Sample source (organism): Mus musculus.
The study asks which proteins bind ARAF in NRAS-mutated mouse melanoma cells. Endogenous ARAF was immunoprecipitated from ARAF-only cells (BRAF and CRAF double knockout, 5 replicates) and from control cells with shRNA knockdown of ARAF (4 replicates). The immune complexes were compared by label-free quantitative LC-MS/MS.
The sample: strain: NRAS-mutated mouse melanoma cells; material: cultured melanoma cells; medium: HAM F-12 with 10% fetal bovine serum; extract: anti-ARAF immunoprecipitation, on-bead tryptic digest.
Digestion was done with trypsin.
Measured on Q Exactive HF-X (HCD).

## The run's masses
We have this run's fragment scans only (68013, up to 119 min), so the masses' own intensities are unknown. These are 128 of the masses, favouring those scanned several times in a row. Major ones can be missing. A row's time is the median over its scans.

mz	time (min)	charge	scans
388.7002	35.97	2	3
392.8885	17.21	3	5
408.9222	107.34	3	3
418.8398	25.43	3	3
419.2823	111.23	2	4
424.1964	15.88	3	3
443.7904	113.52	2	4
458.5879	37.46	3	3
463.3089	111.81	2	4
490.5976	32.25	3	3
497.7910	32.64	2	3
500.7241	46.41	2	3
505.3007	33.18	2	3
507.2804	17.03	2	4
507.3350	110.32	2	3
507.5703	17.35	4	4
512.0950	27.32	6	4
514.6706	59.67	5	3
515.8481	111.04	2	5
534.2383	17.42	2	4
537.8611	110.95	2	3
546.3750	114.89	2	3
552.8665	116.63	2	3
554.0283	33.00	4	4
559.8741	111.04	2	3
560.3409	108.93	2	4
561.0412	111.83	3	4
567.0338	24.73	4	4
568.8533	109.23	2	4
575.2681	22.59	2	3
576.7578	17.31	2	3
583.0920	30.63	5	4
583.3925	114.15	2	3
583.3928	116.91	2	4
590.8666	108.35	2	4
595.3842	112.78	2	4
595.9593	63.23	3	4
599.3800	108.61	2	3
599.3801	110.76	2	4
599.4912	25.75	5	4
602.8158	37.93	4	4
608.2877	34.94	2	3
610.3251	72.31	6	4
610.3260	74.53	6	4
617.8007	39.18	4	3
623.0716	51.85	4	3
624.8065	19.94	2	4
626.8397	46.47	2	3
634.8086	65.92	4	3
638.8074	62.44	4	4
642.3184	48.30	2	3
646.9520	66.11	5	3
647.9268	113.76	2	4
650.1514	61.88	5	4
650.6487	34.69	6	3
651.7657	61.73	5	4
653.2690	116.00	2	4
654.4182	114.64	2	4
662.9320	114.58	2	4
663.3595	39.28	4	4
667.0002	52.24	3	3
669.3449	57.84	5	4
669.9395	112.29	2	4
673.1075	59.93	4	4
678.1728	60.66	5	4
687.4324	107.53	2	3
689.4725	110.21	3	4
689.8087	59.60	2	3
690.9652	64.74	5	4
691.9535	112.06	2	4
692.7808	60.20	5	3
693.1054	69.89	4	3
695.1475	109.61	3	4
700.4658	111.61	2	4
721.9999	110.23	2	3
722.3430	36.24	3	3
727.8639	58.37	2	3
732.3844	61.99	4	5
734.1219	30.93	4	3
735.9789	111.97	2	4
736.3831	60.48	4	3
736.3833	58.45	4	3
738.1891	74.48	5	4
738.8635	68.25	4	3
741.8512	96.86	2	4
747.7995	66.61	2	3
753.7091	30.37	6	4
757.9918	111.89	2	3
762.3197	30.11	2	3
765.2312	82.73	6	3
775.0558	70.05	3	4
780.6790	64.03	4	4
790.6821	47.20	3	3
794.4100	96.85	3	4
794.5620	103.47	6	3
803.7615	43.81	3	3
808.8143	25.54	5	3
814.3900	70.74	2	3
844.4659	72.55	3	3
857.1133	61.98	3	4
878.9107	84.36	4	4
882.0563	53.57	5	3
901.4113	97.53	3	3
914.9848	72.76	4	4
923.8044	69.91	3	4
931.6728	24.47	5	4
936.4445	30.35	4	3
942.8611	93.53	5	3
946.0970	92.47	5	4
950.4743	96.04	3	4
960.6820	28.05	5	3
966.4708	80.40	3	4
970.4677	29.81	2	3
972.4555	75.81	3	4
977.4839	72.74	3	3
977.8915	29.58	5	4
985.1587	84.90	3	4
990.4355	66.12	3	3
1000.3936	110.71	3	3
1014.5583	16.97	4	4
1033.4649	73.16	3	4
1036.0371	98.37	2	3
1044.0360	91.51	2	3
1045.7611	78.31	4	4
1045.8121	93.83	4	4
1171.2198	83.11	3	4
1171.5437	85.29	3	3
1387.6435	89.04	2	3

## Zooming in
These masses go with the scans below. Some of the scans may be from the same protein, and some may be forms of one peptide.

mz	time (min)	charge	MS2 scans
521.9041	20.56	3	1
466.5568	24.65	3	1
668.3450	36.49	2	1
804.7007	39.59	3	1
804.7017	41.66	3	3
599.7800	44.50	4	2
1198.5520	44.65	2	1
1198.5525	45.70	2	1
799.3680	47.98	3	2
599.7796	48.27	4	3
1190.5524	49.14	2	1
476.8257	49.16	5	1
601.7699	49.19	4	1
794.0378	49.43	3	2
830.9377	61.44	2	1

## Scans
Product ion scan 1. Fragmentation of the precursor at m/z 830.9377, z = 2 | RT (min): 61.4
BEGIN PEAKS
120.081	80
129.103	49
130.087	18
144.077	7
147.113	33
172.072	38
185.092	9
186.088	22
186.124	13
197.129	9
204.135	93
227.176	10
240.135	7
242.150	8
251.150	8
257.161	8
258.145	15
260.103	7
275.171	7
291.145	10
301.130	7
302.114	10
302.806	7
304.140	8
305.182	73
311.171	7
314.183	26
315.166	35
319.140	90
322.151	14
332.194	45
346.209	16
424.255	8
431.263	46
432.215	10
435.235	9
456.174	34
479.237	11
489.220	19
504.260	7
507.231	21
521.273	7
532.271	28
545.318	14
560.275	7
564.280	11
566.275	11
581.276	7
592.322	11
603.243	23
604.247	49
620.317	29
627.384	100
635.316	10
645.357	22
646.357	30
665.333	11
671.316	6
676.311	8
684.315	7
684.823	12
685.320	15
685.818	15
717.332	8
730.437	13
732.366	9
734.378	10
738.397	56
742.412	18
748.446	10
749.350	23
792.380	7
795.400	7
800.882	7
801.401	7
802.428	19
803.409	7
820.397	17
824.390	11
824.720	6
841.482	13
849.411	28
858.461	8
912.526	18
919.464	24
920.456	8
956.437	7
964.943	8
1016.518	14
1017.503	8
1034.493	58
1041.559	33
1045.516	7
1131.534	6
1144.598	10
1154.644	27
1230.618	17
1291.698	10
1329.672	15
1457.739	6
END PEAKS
Labelled peaks: 147.113 = y1+, 204.135 = y2+, 332.194 = y3+, 431.263 = y4+, 627.384 = y6+, 742.412 = y7+, 841.482 = y8+, 1041.559 = y10+, 1154.644 = y11+, 1291.698 = y12+, 646.357 = y12++, 738.397 = y14++, 186.088 = b2+, 507.231 = b5+, 620.317 = b6+, 820.397 = b8+, 919.464 = b9+, 1034.493 = b10+, 1131.534 = b11+, 566.275 = b11++, 1230.618 = b12+, 1329.672 = b13+, 1457.739 = b14+, 129.103 = y1-H2O+, 130.087 = y1-NH3+, 186.124 = y2-H2O+, 314.183 = y3-H2O+, 315.166 = y3-NH3+, 489.220 = b5-H2O+, 479.237 = a5+, 592.322 = a6+, 185.092 = internal PS, 197.129 = internal PV, 251.150 = internal HL, 304.140 = internal PSH-H2O, 322.151 = internal PSH, 424.255 = internal PVVQ, 435.235 = internal PSHL, 564.280 = internal PSHLE, 635.316 = internal PSHLEA
Proposed peptide: ANPSHLEAVDPVVQGK, 0.99
Source protein: 2-oxoglutarate dehydrogenase-like, mitochondrial (Ogdhl, B2RXT3)

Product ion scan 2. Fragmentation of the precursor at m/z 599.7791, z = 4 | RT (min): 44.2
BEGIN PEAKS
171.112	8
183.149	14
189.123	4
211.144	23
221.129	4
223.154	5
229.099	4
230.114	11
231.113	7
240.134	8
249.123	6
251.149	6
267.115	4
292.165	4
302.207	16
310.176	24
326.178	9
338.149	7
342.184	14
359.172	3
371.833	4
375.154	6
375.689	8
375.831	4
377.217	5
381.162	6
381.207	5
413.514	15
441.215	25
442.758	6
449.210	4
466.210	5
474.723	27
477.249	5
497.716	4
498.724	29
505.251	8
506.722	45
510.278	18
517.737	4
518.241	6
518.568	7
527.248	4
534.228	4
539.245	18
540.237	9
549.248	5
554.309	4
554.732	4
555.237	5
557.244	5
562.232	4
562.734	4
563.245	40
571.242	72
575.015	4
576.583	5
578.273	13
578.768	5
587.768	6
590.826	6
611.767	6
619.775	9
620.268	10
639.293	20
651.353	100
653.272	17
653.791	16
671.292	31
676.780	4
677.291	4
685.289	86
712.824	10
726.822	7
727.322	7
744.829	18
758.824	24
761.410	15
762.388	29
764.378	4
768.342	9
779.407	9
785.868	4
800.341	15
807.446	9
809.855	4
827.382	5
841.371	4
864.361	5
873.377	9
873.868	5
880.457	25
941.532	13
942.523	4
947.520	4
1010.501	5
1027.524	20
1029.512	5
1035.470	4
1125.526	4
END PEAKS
Labelled peaks: 310.176 = y2+, 441.215 = y3+, 651.353 = y5+, 326.178 = y5++, 779.407 = y6+, 880.457 = y7+, 1027.524 = y8+, 375.689 = b6++, 449.210 = b7++, 506.722 = b8++, 338.149 = b8+++, 571.242 = b9++, 381.162 = b9+++, 619.775 = b10++, 413.514 = b10+++, 685.289 = b11++, 758.824 = b12++, 873.377 = b14++, 292.165 = y2-H2O+, 762.388 = y6-NH3+, 1010.501 = y8-NH3+, 497.716 = b8-H2O++, 562.232 = b9-H2O++, 562.734 = b9-NH3++, 676.780 = b11-NH3++, 800.341 = b13-H2O++, 864.361 = b14-H2O++, 183.149 = internal PL-CO, 211.144 = internal PL, 221.129 = internal FT-CO, 229.099 = internal PM, 230.114 = internal TQ, 231.113 = internal FT-H2O, 249.123 = internal FT, 342.184 = internal PLM
Proposed peptide: RRGHNEM(ox)DEPMFTQPLMYK, 0.85; else RRGHNEMDEPM(ox)FTQPLMYK, 0.10
Source protein: 2-oxoglutarate dehydrogenase-like, mitochondrial (Ogdhl, B2RXT3)

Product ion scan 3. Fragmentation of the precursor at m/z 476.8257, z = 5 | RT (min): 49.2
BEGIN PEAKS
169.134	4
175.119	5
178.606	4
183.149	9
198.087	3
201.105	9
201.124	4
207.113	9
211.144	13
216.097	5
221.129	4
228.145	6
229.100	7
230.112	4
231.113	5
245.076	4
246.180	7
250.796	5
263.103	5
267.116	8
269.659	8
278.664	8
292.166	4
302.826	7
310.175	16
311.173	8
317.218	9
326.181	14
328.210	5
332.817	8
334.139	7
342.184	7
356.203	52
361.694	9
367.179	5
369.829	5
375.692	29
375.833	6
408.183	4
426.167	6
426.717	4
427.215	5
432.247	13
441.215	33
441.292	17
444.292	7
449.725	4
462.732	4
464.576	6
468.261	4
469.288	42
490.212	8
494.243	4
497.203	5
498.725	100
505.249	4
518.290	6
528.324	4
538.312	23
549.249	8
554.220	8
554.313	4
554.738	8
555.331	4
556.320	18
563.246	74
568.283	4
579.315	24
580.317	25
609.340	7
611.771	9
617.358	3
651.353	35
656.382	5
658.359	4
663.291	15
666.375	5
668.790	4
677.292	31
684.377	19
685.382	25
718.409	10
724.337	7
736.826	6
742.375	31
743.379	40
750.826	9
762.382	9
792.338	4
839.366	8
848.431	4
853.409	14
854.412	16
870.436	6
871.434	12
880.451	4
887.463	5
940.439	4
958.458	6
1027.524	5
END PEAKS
Compared with scan 2, the neutral mass is about 16.00 Da lighter. The peaks in common include that scan's b6++, y2+, y3+, y5+, y5++, y7+ and y8+. Shifted by that mass, divided by the ion's charge: scan 2's b8++ to 498.725, b8+++ to 332.817, b9++ to 563.246, b9+++ to 375.833, b10++ to 611.771.
Labelled peaks: 310.175 = y2+, 441.215 = y3+, 651.353 = y5+, 326.181 = y5++, 880.451 = y7+, 1027.524 = y8+, 311.173 = b5++, 375.692 = b6++, 250.796 = b6+++, 498.725 = b8++, 332.817 = b8+++, 563.246 = b9++, 375.833 = b9+++, 611.771 = b10++, 408.183 = b10+++, 677.292 = b11++, 750.826 = b12++, 292.166 = y2-H2O+, 762.382 = y6-NH3+, 367.179 = b6-NH3++, 490.212 = b8-NH3++, 554.738 = b9-NH3++, 792.338 = b13-H2O++, 342.184 = internal PLM, 505.249 = internal PLMY
Proposed peptide: RRGHNEMDEPMFTQPLMYK, 0.99
Source protein: 2-oxoglutarate dehydrogenase-like, mitochondrial (Ogdhl, B2RXT3)
Likely co-fragmented peptide: RAQLSQYFDAVK, 3+, precursor 475.92. Ions: 228.145 = b2+, 246.180 = y2+, 317.218 = y3+, 356.203 = b3+, 432.247 = y4+, 469.288 = b4+, 556.320 = b5+, 579.315 = y5+, 684.377 = b6+, 742.375 = y6+, 870.436 = y7+

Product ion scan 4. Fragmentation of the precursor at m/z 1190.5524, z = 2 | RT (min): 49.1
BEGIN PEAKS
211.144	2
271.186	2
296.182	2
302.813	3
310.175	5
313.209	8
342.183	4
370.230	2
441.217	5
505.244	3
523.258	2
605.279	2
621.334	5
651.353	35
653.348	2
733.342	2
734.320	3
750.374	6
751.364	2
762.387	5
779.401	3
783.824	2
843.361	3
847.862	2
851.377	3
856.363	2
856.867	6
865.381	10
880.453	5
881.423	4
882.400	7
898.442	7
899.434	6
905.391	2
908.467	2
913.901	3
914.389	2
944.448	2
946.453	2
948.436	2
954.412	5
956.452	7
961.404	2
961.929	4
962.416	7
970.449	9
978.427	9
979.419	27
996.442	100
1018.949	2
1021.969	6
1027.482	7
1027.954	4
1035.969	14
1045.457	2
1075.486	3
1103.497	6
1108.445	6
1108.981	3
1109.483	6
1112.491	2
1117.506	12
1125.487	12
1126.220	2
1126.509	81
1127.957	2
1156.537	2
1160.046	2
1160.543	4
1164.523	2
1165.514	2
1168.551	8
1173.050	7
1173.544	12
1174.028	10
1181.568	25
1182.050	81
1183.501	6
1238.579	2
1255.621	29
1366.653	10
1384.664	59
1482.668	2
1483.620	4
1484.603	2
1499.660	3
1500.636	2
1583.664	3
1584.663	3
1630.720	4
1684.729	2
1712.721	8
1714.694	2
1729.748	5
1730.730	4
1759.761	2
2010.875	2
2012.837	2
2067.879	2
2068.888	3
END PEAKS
Same neutral mass as scan 3, in a different charge state and at about the same time. Recurring here: scan 3's y2+, y3+, y5+ and y7+.
Labelled peaks: 310.175 = y2+, 441.217 = y3+, 651.353 = y5+, 779.401 = y6+, 880.453 = y7+, 1255.621 = y10+, 1384.664 = y11+, 1630.720 = y13+, 1759.761 = y14+, 2010.875 = y16+, 2067.879 = y17+, 1112.491 = y18++, 313.209 = b2+, 370.230 = b3+, 621.334 = b5+, 750.374 = b6+, 881.423 = b7+, 996.442 = b8+, 1125.487 = b9+, 1500.636 = b12+, 1729.748 = b14+, 865.381 = b14++, 913.901 = b15++, 970.449 = b16++, 1035.969 = b17++, 1117.506 = b18++, 762.387 = y6-NH3+, 1238.579 = y10-NH3+, 1366.653 = y11-H2O+, 1482.668 = y12-NH3+, 1103.497 = y18-H2O++, 296.182 = b2-NH3+, 733.342 = b6-NH3+, 978.427 = b8-H2O+, 979.419 = b8-NH3+, 1108.445 = b9-NH3+, 1483.620 = b12-NH3+, 1583.664 = b13-H2O+, 1584.663 = b13-NH3+, 1712.721 = b14-NH3+, 856.363 = b14-H2O++, 856.867 = b14-NH3++, 905.391 = b15-NH3++, 961.929 = b16-NH3++, 1108.981 = b18-NH3++, 1182.050 = parent-NH3++, 211.144 = internal PL, 342.183 = internal PLM, 505.244 = internal PLMY, 1109.483 = b18-NH3++ isotope, 2068.888 = y17+ isotope
Proposed peptide: RRGHNEMDEPMFTQPLMYK, 0.99
Source protein: 2-oxoglutarate dehydrogenase-like, mitochondrial (Ogdhl, B2RXT3)

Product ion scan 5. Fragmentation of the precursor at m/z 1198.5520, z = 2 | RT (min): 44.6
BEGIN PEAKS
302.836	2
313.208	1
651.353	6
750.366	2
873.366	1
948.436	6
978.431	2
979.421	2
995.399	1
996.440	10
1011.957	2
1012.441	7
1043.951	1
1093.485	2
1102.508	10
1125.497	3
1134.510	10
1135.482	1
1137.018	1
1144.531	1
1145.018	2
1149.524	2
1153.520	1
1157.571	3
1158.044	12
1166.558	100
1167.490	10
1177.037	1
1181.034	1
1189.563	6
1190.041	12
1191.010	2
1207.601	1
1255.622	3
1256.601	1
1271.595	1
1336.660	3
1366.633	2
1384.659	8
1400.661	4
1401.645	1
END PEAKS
Relative to scan 4, the neutral mass is about 16.00 Da heavier. Recurring here: scan 4's b2+, b6+, y5+, y10+ and y11+. Shifted by that mass, divided by the ion's charge: that scan's b8+ to 1012.441, b14++ to 873.366, b16++ to 978.431, b17++ to 1043.951, b18++ to 1125.497.
Labelled peaks: 651.353 = y5+, 1255.622 = y10+, 1384.659 = y11+, 313.208 = b2+, 750.366 = b6+, 1012.441 = b8+, 873.366 = b14++, 978.431 = b16++, 1043.951 = b17++, 1125.497 = b18++, 1366.633 = y11-H2O+, 948.436 = b8-CH4SO+, 995.399 = b8-NH3+, 1189.563 = parent-H2O++, 1190.041 = parent-NH3++
Proposed peptide: RRGHNEM(ox)DEPMFTQPLMYK, 0.70; else RRGHNEMDEPM(ox)FTQPLMYK, 0.15
Source protein: 2-oxoglutarate dehydrogenase-like, mitochondrial (Ogdhl, B2RXT3)

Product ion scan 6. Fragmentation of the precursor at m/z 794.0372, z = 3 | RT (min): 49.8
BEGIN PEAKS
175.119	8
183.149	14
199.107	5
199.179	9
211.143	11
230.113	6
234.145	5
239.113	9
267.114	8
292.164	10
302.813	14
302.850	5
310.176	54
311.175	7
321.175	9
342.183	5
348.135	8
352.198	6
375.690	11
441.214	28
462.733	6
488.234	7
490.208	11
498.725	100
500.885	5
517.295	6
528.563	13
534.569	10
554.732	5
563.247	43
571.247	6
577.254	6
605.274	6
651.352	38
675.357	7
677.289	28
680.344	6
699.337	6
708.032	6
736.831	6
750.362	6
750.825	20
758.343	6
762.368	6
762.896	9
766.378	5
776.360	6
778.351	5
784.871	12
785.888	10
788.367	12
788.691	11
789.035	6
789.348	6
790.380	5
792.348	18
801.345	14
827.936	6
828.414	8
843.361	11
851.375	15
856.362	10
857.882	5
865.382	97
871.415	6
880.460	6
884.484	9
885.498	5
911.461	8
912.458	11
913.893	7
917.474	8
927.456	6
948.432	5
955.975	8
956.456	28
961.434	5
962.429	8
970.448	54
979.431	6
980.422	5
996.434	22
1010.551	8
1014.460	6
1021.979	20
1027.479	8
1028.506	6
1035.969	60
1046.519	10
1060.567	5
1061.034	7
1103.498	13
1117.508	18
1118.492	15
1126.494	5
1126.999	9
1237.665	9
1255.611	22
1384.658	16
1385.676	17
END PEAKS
The same neutral mass as scan 4, at another charge. Shared peaks include scan 4's b17++, b18++, y2+, y3+, y5+, y7+, y10+ and y11+.
Labelled peaks: 310.176 = y2+, 441.214 = y3+, 651.352 = y5+, 880.460 = y7+, 1255.611 = y10+, 1384.658 = y11+, 311.175 = b5++, 750.362 = b6+, 375.690 = b6++, 996.434 = b8+, 498.725 = b8++, 563.247 = b9++, 677.289 = b11++, 750.825 = b12++, 801.345 = b13++, 865.382 = b14++, 913.893 = b15++, 970.448 = b16++, 1035.969 = b17++, 1117.508 = b18++, 292.164 = y2-H2O+, 1103.498 = y18-H2O++, 979.431 = b8-NH3+, 490.208 = b8-NH3++, 554.732 = b9-NH3++, 792.348 = b13-H2O++, 856.362 = b14-H2O++, 961.434 = b16-H2O++, 788.367 = parent-NH3+++, 183.149 = internal PL-CO, 211.143 = internal PL, 230.113 = internal TQ, 342.183 = internal PLM, 605.274 = internal PMFTQ
Proposed peptide: RRGHNEMDEPMFTQPLMYK, 0.99
Source protein: 2-oxoglutarate dehydrogenase-like, mitochondrial (Ogdhl, B2RXT3)

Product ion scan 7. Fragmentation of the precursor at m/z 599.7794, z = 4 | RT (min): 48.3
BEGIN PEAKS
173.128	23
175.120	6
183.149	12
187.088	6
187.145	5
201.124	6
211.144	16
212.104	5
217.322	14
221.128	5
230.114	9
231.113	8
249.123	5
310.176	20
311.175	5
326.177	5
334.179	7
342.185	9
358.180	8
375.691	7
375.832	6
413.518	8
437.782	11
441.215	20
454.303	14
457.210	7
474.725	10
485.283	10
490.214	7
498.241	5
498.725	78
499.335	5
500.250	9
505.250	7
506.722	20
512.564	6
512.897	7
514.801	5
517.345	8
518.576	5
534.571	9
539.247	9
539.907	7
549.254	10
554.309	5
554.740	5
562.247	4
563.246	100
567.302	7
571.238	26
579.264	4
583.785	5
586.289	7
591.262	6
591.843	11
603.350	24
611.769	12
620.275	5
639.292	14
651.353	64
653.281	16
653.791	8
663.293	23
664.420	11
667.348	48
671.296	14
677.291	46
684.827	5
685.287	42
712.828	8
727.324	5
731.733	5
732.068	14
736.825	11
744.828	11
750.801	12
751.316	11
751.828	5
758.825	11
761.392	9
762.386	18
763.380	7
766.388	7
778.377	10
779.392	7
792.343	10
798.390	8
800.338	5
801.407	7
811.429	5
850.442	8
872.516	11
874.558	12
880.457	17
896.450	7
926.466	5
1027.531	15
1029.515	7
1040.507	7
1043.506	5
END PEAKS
The same precursor as scan 2, but 4 min later. A modification may sit on another residue here, which would move the fragments between the two sites. Recurring here: scan 2's b11++, b12++, y2+, y3+, y5+, y5++, y7+ and y8+.
Labelled peaks: 310.176 = y2+, 441.215 = y3+, 651.353 = y5+, 326.177 = y5++, 880.457 = y7+, 1027.531 = y8+, 311.175 = b5++, 375.691 = b6++, 498.725 = b8++, 563.246 = b9++, 375.832 = b9+++, 611.769 = b10++, 685.287 = b11++, 758.825 = b12++, 539.907 = b13+++, 762.386 = y6-NH3+, 579.264 = y9-NH3++, 490.214 = b8-NH3++, 554.740 = b9-NH3++, 800.338 = b13-H2O++, 342.185 = internal PLM, 505.250 = internal PLMY
Proposed peptide: RRGHNEMDEPM(ox)FTQPLMYK, 0.95
Source protein: 2-oxoglutarate dehydrogenase-like, mitochondrial (Ogdhl, B2RXT3)

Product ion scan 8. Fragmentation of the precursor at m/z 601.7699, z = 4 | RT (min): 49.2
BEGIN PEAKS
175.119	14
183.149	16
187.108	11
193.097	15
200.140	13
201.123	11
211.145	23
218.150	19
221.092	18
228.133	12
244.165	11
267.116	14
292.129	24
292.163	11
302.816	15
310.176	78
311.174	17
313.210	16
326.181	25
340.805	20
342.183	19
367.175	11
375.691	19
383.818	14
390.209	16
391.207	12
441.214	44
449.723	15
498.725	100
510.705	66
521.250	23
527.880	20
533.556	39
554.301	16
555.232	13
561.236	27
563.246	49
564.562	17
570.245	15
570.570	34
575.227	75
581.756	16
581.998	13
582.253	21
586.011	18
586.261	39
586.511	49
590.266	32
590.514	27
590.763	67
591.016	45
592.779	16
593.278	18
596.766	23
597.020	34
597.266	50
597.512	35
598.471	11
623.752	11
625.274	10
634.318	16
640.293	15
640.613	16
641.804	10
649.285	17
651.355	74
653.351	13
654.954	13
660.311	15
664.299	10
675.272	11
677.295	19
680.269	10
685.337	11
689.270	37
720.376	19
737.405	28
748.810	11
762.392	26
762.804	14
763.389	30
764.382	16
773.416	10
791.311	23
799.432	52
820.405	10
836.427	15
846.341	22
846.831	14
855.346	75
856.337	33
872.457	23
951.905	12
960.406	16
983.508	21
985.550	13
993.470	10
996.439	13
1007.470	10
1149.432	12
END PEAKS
Against scan 3, the neutral mass is about 23.96 Da heavier. Shared peaks include that scan's b5++, b6++, b8++, y2+, y3+, y5+ and y5++. Shifted by that mass, divided by the ion's charge: that scan's b9++ to 575.227, b9+++ to 383.818, b10++ to 623.752, b11++ to 689.270, b12++ to 762.804.
Labelled peaks: 310.176 = y2+, 441.214 = y3+, 554.301 = y4+, 651.355 = y5+, 326.181 = y5++, 390.209 = y6++, 313.210 = b2+, 311.174 = b5++, 375.691 = b6++, 996.439 = b8+, 498.725 = b8++, 1149.432 = b9+, 575.227 = b9++, 383.818 = b9+++, 623.752 = b10++, 689.270 = b11++, 762.804 = b12++, 292.163 = y2-H2O+, 634.318 = y5-NH3+, 762.392 = y6-NH3+, 367.175 = b6-NH3++, 680.269 = b11-H2O++, 597.266 = parent-H2O++++, 597.512 = parent-NH3++++, 342.183 = internal PLM
Proposed peptide: RRGHNEMDEPMFTQPLMYK plus an aluminium ion in place of three protons (+23.958 Da), site not determined, 0.90
Source protein: 2-oxoglutarate dehydrogenase-like, mitochondrial (Ogdhl, B2RXT3)

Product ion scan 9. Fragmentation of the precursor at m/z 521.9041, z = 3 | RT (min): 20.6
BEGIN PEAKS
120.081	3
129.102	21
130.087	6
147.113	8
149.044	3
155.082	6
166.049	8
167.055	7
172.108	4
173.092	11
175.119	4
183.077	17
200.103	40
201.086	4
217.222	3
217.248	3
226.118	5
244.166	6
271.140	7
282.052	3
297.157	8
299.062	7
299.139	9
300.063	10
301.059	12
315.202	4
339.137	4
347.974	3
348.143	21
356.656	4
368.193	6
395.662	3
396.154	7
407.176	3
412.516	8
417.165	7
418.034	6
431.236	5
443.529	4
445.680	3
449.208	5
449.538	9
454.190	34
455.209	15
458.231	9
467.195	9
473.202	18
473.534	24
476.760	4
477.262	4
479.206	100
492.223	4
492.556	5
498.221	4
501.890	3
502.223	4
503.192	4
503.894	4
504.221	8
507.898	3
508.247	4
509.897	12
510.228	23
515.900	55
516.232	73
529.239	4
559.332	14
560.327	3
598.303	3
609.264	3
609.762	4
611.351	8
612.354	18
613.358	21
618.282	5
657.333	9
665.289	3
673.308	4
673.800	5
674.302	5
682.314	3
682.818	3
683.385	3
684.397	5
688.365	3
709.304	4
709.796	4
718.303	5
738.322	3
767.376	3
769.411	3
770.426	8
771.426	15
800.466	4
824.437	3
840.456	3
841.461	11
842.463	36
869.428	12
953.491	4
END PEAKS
Labelled peaks: 147.113 = y1+, 559.332 = y5+, 356.656 = y6++, 618.282 = y10++, 682.314 = y11++, 455.209 = y11+++, 201.086 = b2+, 503.192 = b8++, 709.304 = b12++, 129.102 = y1-H2O+, 130.087 = y1-NH3+, 172.108 = y3-NH3++, 348.143 = y6-NH3++, 673.308 = y11-H2O++, 673.800 = y11-NH3++, 738.322 = y12-NH3++, 183.077 = b2-H2O+, 173.092 = a2+, 515.900 = parent-H2O+++, 516.232 = parent-NH3+++, 120.081 = imm F, 674.302 = y11-NH3++ isotope, 682.818 = y11++ isotope
Proposed peptide: AEQFYRGDAQGRK + a calcium ion in place of two protons (+37.947 Da) (site open), 0.25; else something unlisted, 0.75
Source protein: 2-oxoglutarate dehydrogenase-like, mitochondrial (Ogdhl, B2RXT3), if the peptide is right

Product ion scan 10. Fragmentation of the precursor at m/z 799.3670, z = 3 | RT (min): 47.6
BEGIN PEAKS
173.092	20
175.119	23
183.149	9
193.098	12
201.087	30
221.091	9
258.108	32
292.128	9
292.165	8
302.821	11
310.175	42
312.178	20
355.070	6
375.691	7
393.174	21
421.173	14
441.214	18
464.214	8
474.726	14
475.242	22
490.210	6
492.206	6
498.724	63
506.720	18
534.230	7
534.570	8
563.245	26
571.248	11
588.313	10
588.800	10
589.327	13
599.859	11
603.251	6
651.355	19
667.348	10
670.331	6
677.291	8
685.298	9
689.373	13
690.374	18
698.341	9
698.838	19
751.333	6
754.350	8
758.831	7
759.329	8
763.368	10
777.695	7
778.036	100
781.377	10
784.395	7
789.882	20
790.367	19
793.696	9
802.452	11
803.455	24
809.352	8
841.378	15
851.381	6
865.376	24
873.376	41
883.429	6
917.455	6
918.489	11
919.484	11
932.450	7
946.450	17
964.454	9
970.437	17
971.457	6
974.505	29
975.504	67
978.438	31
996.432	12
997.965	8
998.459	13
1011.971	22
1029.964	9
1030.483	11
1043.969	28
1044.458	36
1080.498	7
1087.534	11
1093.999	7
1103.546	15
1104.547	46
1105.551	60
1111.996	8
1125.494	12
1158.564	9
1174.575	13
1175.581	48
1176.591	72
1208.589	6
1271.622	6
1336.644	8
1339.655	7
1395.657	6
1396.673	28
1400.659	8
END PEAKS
The same neutral mass as scan 2, at another charge, but 3 min later. A modification may sit on another residue here, which would move the fragments between the two sites. Recurring here: scan 2's b6++, b11++, b12++, b14++, y2+, y3+ and y5+.
Labelled peaks: 310.175 = y2+, 441.214 = y3+, 651.355 = y5+, 1174.575 = y9+, 1271.622 = y10+, 1400.659 = y11+, 375.691 = b6++, 996.432 = b8+, 498.724 = b8++, 1125.494 = b9+, 563.245 = b9++, 685.298 = b11++, 758.831 = b12++, 809.352 = b13++, 873.376 = b14++, 978.438 = b16++, 1043.969 = b17++, 292.165 = y2-H2O+, 1111.996 = y18-NH3++, 490.210 = b8-NH3++, 603.251 = b10-NH3++, 778.036 = parent-CH4SO+++, 793.696 = parent-NH3+++, 759.329 = b12++ isotope
Proposed peptide: RRGHNEMDEPM(ox)FTQPLMYK, 0.95
Source protein: 2-oxoglutarate dehydrogenase-like, mitochondrial (Ogdhl, B2RXT3)

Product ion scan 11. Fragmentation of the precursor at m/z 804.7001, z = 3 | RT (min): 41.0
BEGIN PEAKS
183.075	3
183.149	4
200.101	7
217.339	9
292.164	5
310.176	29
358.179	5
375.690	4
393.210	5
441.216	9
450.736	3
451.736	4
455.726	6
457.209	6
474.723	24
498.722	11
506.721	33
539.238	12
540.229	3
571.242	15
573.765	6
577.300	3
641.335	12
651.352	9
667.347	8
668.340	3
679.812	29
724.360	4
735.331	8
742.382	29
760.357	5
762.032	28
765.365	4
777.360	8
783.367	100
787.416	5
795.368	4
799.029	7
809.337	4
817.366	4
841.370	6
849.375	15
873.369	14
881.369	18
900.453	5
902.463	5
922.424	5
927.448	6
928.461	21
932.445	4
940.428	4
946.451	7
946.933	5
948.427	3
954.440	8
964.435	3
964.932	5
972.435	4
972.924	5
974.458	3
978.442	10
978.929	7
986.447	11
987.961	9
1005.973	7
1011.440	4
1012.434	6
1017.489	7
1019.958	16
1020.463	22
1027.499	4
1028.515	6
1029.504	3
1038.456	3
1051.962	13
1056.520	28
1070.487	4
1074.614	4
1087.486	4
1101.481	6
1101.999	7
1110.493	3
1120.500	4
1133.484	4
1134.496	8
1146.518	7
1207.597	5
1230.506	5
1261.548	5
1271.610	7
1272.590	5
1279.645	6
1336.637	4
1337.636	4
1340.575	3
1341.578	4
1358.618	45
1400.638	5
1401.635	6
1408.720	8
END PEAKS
Against scan 7, this peptide measures about 15.99 Da heavier. Recurring here: that scan's b6++ and y2+. Shifted by that mass, divided by the ion's charge: scan 7's b8++ to 506.721, b9++ to 571.242, y3+ to 457.209, y5+ to 667.347.
Labelled peaks: 310.176 = y2+, 457.209 = y3+, 667.347 = y5+, 1271.610 = y10+, 375.690 = b6++, 1012.434 = b8+, 506.721 = b8++, 571.242 = b9++, 809.337 = b13++, 873.369 = b14++, 978.442 = b16++, 1051.962 = b17++, 1133.484 = b18++, 292.164 = y2-H2O+, 393.210 = y3-CH4SO+, 783.367 = parent-CH4SO+++, 799.029 = parent-NH3+++
Proposed peptide: RRGHNEM(ox)DEPMFTQPLM(ox)YK, 0.75; else RRGHNEM(ox)DEPM(ox)FTQPLMYK, 0.10
Source protein: 2-oxoglutarate dehydrogenase-like, mitochondrial (Ogdhl, B2RXT3)

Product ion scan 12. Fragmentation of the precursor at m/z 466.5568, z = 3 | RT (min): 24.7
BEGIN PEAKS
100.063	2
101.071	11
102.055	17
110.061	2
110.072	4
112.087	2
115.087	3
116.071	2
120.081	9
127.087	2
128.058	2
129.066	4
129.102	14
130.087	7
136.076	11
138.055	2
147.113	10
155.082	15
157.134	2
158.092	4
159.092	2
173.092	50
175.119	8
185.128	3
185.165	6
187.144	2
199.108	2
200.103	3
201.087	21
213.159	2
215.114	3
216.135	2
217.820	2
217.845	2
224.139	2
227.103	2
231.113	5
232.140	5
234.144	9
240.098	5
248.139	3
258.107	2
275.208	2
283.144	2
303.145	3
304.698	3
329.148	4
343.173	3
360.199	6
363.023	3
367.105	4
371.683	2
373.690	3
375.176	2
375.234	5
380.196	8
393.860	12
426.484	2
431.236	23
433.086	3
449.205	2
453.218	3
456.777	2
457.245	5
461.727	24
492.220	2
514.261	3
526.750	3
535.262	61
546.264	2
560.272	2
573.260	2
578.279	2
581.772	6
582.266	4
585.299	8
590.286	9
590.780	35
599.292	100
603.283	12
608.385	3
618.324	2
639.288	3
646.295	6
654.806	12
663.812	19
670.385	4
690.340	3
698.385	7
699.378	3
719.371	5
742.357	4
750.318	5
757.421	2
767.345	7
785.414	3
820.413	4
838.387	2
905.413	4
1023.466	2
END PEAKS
Labelled peaks: 175.119 = y1+, 232.140 = y2+, 360.199 = y3+, 431.236 = y4+, 546.264 = y5+, 603.283 = y6+, 380.196 = y7++, 461.727 = y8++, 535.262 = y9++, 599.292 = y10++, 663.812 = y11++, 201.087 = b2+, 329.148 = b3+, 158.092 = y1-NH3+, 215.114 = y2-NH3+, 343.173 = y3-NH3+, 742.357 = y7-NH3+, 371.683 = y7-NH3++, 453.218 = y8-NH3++, 526.750 = y9-NH3++, 590.286 = y10-H2O++, 590.780 = y10-NH3++, 654.806 = y11-H2O++, 173.092 = a2+, 200.103 = internal AQ, 240.098 = internal EQ-H2O, 258.107 = internal EQ, 492.220 = internal YRGD, 101.071 = imm Q, 102.055 = imm E, 112.087 = imm R-NH3, 120.081 = imm F, 136.076 = imm Y
Proposed peptide: AEQFYRGDAQGR, 0.99
Source protein: 2-oxoglutarate dehydrogenase-like, mitochondrial (Ogdhl, B2RXT3)

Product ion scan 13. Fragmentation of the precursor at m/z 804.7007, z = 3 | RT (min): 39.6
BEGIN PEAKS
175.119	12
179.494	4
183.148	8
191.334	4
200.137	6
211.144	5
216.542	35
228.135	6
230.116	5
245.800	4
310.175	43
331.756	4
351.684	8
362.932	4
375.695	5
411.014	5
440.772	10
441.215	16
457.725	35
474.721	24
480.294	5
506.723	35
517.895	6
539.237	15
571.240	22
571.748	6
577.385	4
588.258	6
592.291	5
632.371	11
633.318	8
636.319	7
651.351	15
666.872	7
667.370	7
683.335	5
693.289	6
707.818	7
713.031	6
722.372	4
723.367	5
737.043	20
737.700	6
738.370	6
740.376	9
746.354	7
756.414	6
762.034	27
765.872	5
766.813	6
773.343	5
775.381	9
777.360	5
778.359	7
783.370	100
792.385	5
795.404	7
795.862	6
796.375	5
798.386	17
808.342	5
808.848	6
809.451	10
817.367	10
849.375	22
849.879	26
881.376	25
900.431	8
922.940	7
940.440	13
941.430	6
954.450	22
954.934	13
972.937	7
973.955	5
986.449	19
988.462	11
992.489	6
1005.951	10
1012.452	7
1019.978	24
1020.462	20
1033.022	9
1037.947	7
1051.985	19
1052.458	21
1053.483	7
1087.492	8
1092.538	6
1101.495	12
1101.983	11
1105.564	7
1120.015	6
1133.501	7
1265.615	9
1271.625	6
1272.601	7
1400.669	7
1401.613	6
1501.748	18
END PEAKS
Relative to scan 7, the neutral mass is about 15.99 Da heavier. Recurring here: scan 7's b6++, y2+, y3+ and y5+. Shifted by that mass, divided by the ion's charge: that scan's b8++ to 506.723, b9++ to 571.240, b11++ to 693.289, b12++ to 766.813.
Labelled peaks: 310.175 = y2+, 441.215 = y3+, 651.351 = y5+, 1271.625 = y10+, 636.319 = y10++, 1400.669 = y11+, 375.695 = b6++, 1012.452 = b8+, 506.723 = b8++, 571.240 = b9++, 693.289 = b11++, 766.813 = b12++, 881.376 = b14++, 986.449 = b16++, 1133.501 = b18++, 808.342 = b13-H2O++, 808.848 = b13-NH3++, 783.370 = parent-CH4SO+++
Proposed peptide: RRGHNEM(ox)DEPM(ox)FTQPLMYK, 0.99
Source protein: 2-oxoglutarate dehydrogenase-like, mitochondrial (Ogdhl, B2RXT3)

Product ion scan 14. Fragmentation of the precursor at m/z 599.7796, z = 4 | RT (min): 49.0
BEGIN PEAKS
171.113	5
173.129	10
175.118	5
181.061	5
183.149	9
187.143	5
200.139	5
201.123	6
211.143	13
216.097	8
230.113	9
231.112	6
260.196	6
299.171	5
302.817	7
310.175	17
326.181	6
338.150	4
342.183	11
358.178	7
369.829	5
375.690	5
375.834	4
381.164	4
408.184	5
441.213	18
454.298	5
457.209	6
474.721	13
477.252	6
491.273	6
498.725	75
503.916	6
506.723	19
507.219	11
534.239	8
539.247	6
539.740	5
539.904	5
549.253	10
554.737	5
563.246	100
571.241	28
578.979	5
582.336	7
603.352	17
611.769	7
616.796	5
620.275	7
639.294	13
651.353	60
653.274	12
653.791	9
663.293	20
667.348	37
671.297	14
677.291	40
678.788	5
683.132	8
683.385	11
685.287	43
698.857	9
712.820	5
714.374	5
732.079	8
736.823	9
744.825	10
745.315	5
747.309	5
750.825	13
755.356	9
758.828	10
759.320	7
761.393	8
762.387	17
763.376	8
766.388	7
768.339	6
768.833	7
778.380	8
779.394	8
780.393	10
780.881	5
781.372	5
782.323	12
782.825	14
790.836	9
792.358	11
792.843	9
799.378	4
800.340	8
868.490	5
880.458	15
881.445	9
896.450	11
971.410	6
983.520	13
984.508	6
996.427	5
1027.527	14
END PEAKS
Same precursor as scan 7. Recurring here: that scan's b12++, b13+++, y2+, y3+, y5+, y5++, y7+ and y8+.
Labelled peaks: 310.175 = y2+, 441.213 = y3+, 651.353 = y5+, 326.181 = y5++, 880.458 = y7+, 1027.527 = y8+, 375.690 = b6++, 996.427 = b8+, 498.725 = b8++, 563.246 = b9++, 375.834 = b9+++, 611.769 = b10++, 408.184 = b10+++, 685.287 = b11++, 758.828 = b12++, 539.904 = b13+++, 762.387 = y6-NH3+, 554.737 = b9-NH3++, 800.340 = b13-H2O++, 342.183 = internal PLM
Proposed peptide: RRGHNEMDEPM(ox)FTQPLMYK, 0.90; else RRGHNEM(ox)DEPMFTQPLMYK, 0.05
Source protein: 2-oxoglutarate dehydrogenase-like, mitochondrial (Ogdhl, B2RXT3)

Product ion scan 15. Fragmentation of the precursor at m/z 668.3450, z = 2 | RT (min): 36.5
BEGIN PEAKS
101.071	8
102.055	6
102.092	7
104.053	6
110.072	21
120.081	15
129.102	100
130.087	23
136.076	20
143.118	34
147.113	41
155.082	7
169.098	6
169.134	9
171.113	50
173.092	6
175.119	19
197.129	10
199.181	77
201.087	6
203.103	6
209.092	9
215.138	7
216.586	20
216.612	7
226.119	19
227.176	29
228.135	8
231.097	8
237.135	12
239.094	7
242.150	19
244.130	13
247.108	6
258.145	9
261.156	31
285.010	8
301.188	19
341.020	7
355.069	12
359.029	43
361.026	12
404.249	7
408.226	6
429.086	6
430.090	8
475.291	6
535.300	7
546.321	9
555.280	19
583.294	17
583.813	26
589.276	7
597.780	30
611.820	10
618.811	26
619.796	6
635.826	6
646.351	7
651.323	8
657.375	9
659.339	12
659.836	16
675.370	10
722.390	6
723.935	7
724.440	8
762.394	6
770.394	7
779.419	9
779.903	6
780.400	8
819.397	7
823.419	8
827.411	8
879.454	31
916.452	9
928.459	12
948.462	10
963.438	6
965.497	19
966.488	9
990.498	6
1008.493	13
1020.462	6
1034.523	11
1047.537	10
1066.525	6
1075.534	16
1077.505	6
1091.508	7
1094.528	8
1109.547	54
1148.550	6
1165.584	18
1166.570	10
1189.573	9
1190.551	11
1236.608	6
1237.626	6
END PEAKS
Labelled peaks: 147.113 = y1+, 261.156 = y2+, 408.226 = y3+, 779.419 = y6+, 965.497 = y7+, 1094.528 = y8+, 1165.584 = y9+, 583.294 = y9++, 1236.608 = y10+, 618.811 = y10++, 171.113 = b2+, 242.150 = b3+, 827.411 = b7+, 928.459 = b8+, 1075.534 = b9+, 1189.573 = b10+, 129.102 = y1-H2O+, 130.087 = y1-NH3+, 244.130 = y2-NH3+, 762.394 = y6-NH3+, 948.462 = y7-NH3+, 1077.505 = y8-NH3+, 1148.550 = y9-NH3+, 143.118 = a2+, 1047.537 = a9+, 659.339 = parent-H2O++, 659.836 = parent-NH3++, 102.055 = imm E, 120.081 = imm F
Proposed peptide: VAAEWRNTFNK, 0.99
Source protein: 2-oxoglutarate dehydrogenase-like, mitochondrial (Ogdhl, B2RXT3)

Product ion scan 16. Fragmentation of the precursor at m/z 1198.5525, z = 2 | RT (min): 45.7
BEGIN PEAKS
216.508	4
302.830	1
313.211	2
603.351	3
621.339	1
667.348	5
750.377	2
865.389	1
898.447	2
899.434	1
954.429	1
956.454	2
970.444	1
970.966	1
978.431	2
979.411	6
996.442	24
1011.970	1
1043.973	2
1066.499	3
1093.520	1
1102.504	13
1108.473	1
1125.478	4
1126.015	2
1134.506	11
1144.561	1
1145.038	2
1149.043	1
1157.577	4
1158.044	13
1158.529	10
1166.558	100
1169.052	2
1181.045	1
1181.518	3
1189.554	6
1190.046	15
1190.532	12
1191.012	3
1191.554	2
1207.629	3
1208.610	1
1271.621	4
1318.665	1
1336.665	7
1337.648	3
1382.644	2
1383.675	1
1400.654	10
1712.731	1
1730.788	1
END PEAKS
The same neutral mass as scan 10, at another charge, but 2 min earlier. A modification may sit on another residue here, which would move the fragments between the two sites. The peaks in common include that scan's b8+, b9+, b17++, y10+ and y11+.
Labelled peaks: 667.348 = y5+, 1271.621 = y10+, 1400.654 = y11+, 313.211 = b2+, 621.339 = b5+, 750.377 = b6+, 996.442 = b8+, 1125.478 = b9+, 865.389 = b14++, 970.444 = b16++, 1043.973 = b17++, 603.351 = y5-CH4SO+, 1336.665 = y11-CH4SO+, 1382.644 = y11-H2O+, 978.431 = b8-H2O+, 979.411 = b8-NH3+, 1108.473 = b9-NH3+, 1712.731 = b14-NH3+, 1166.558 = parent-CH4SO++, 1189.554 = parent-H2O++, 1190.046 = parent-NH3++
Proposed peptide: RRGHNEMDEPMFTQPLM(ox)YK, 0.90
Source protein: 2-oxoglutarate dehydrogenase-like, mitochondrial (Ogdhl, B2RXT3)

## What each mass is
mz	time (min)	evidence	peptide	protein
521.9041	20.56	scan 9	AEQFYRGDAQGRK with a calcium ion in place of two protons (+37.947 Da) (unlocalised) (only a guess)	Ogdhl, if the peptide is right
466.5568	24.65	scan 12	AEQFYRGDAQGR	Ogdhl
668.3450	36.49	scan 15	VAAEWRNTFNK	Ogdhl
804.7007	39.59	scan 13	RRGHNEM(ox)DEPM(ox)FTQPLMYK	Ogdhl
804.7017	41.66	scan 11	RRGHNEM(ox)DEPMFTQPLM(ox)YK (site uncertain)	Ogdhl
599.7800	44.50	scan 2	RRGHNEM(ox)DEPMFTQPLMYK (site uncertain)	Ogdhl
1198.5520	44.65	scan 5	RRGHNEM(ox)DEPMFTQPLMYK (site uncertain)	Ogdhl
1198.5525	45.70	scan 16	RRGHNEMDEPMFTQPLM(ox)YK	Ogdhl
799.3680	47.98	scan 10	RRGHNEMDEPM(ox)FTQPLMYK	Ogdhl
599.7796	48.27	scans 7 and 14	RRGHNEMDEPM(ox)FTQPLMYK	Ogdhl
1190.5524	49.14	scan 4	RRGHNEMDEPMFTQPLMYK	Ogdhl
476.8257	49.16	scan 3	RRGHNEMDEPMFTQPLMYK	Ogdhl
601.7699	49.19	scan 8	RRGHNEMDEPMFTQPLMYK, carrying an aluminium ion in place of three protons (+23.958 Da) at an undetermined site	Ogdhl
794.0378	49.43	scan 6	RRGHNEMDEPMFTQPLMYK	Ogdhl
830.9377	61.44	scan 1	ANPSHLEAVDPVVQGK	Ogdhl

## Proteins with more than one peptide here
- Scans 1, 2, 3, 4, 5, 6, 7, 8, 10, 11, 12, 13, 14, 15 and 16: 4 peptides of 2-oxoglutarate dehydrogenase-like, mitochondrial (Ogdhl, B2RXT3). These scans cover residues 359-374, 377-388, 476-486 and 497-515 of its 1010 residues. Scan 9 may belong here too.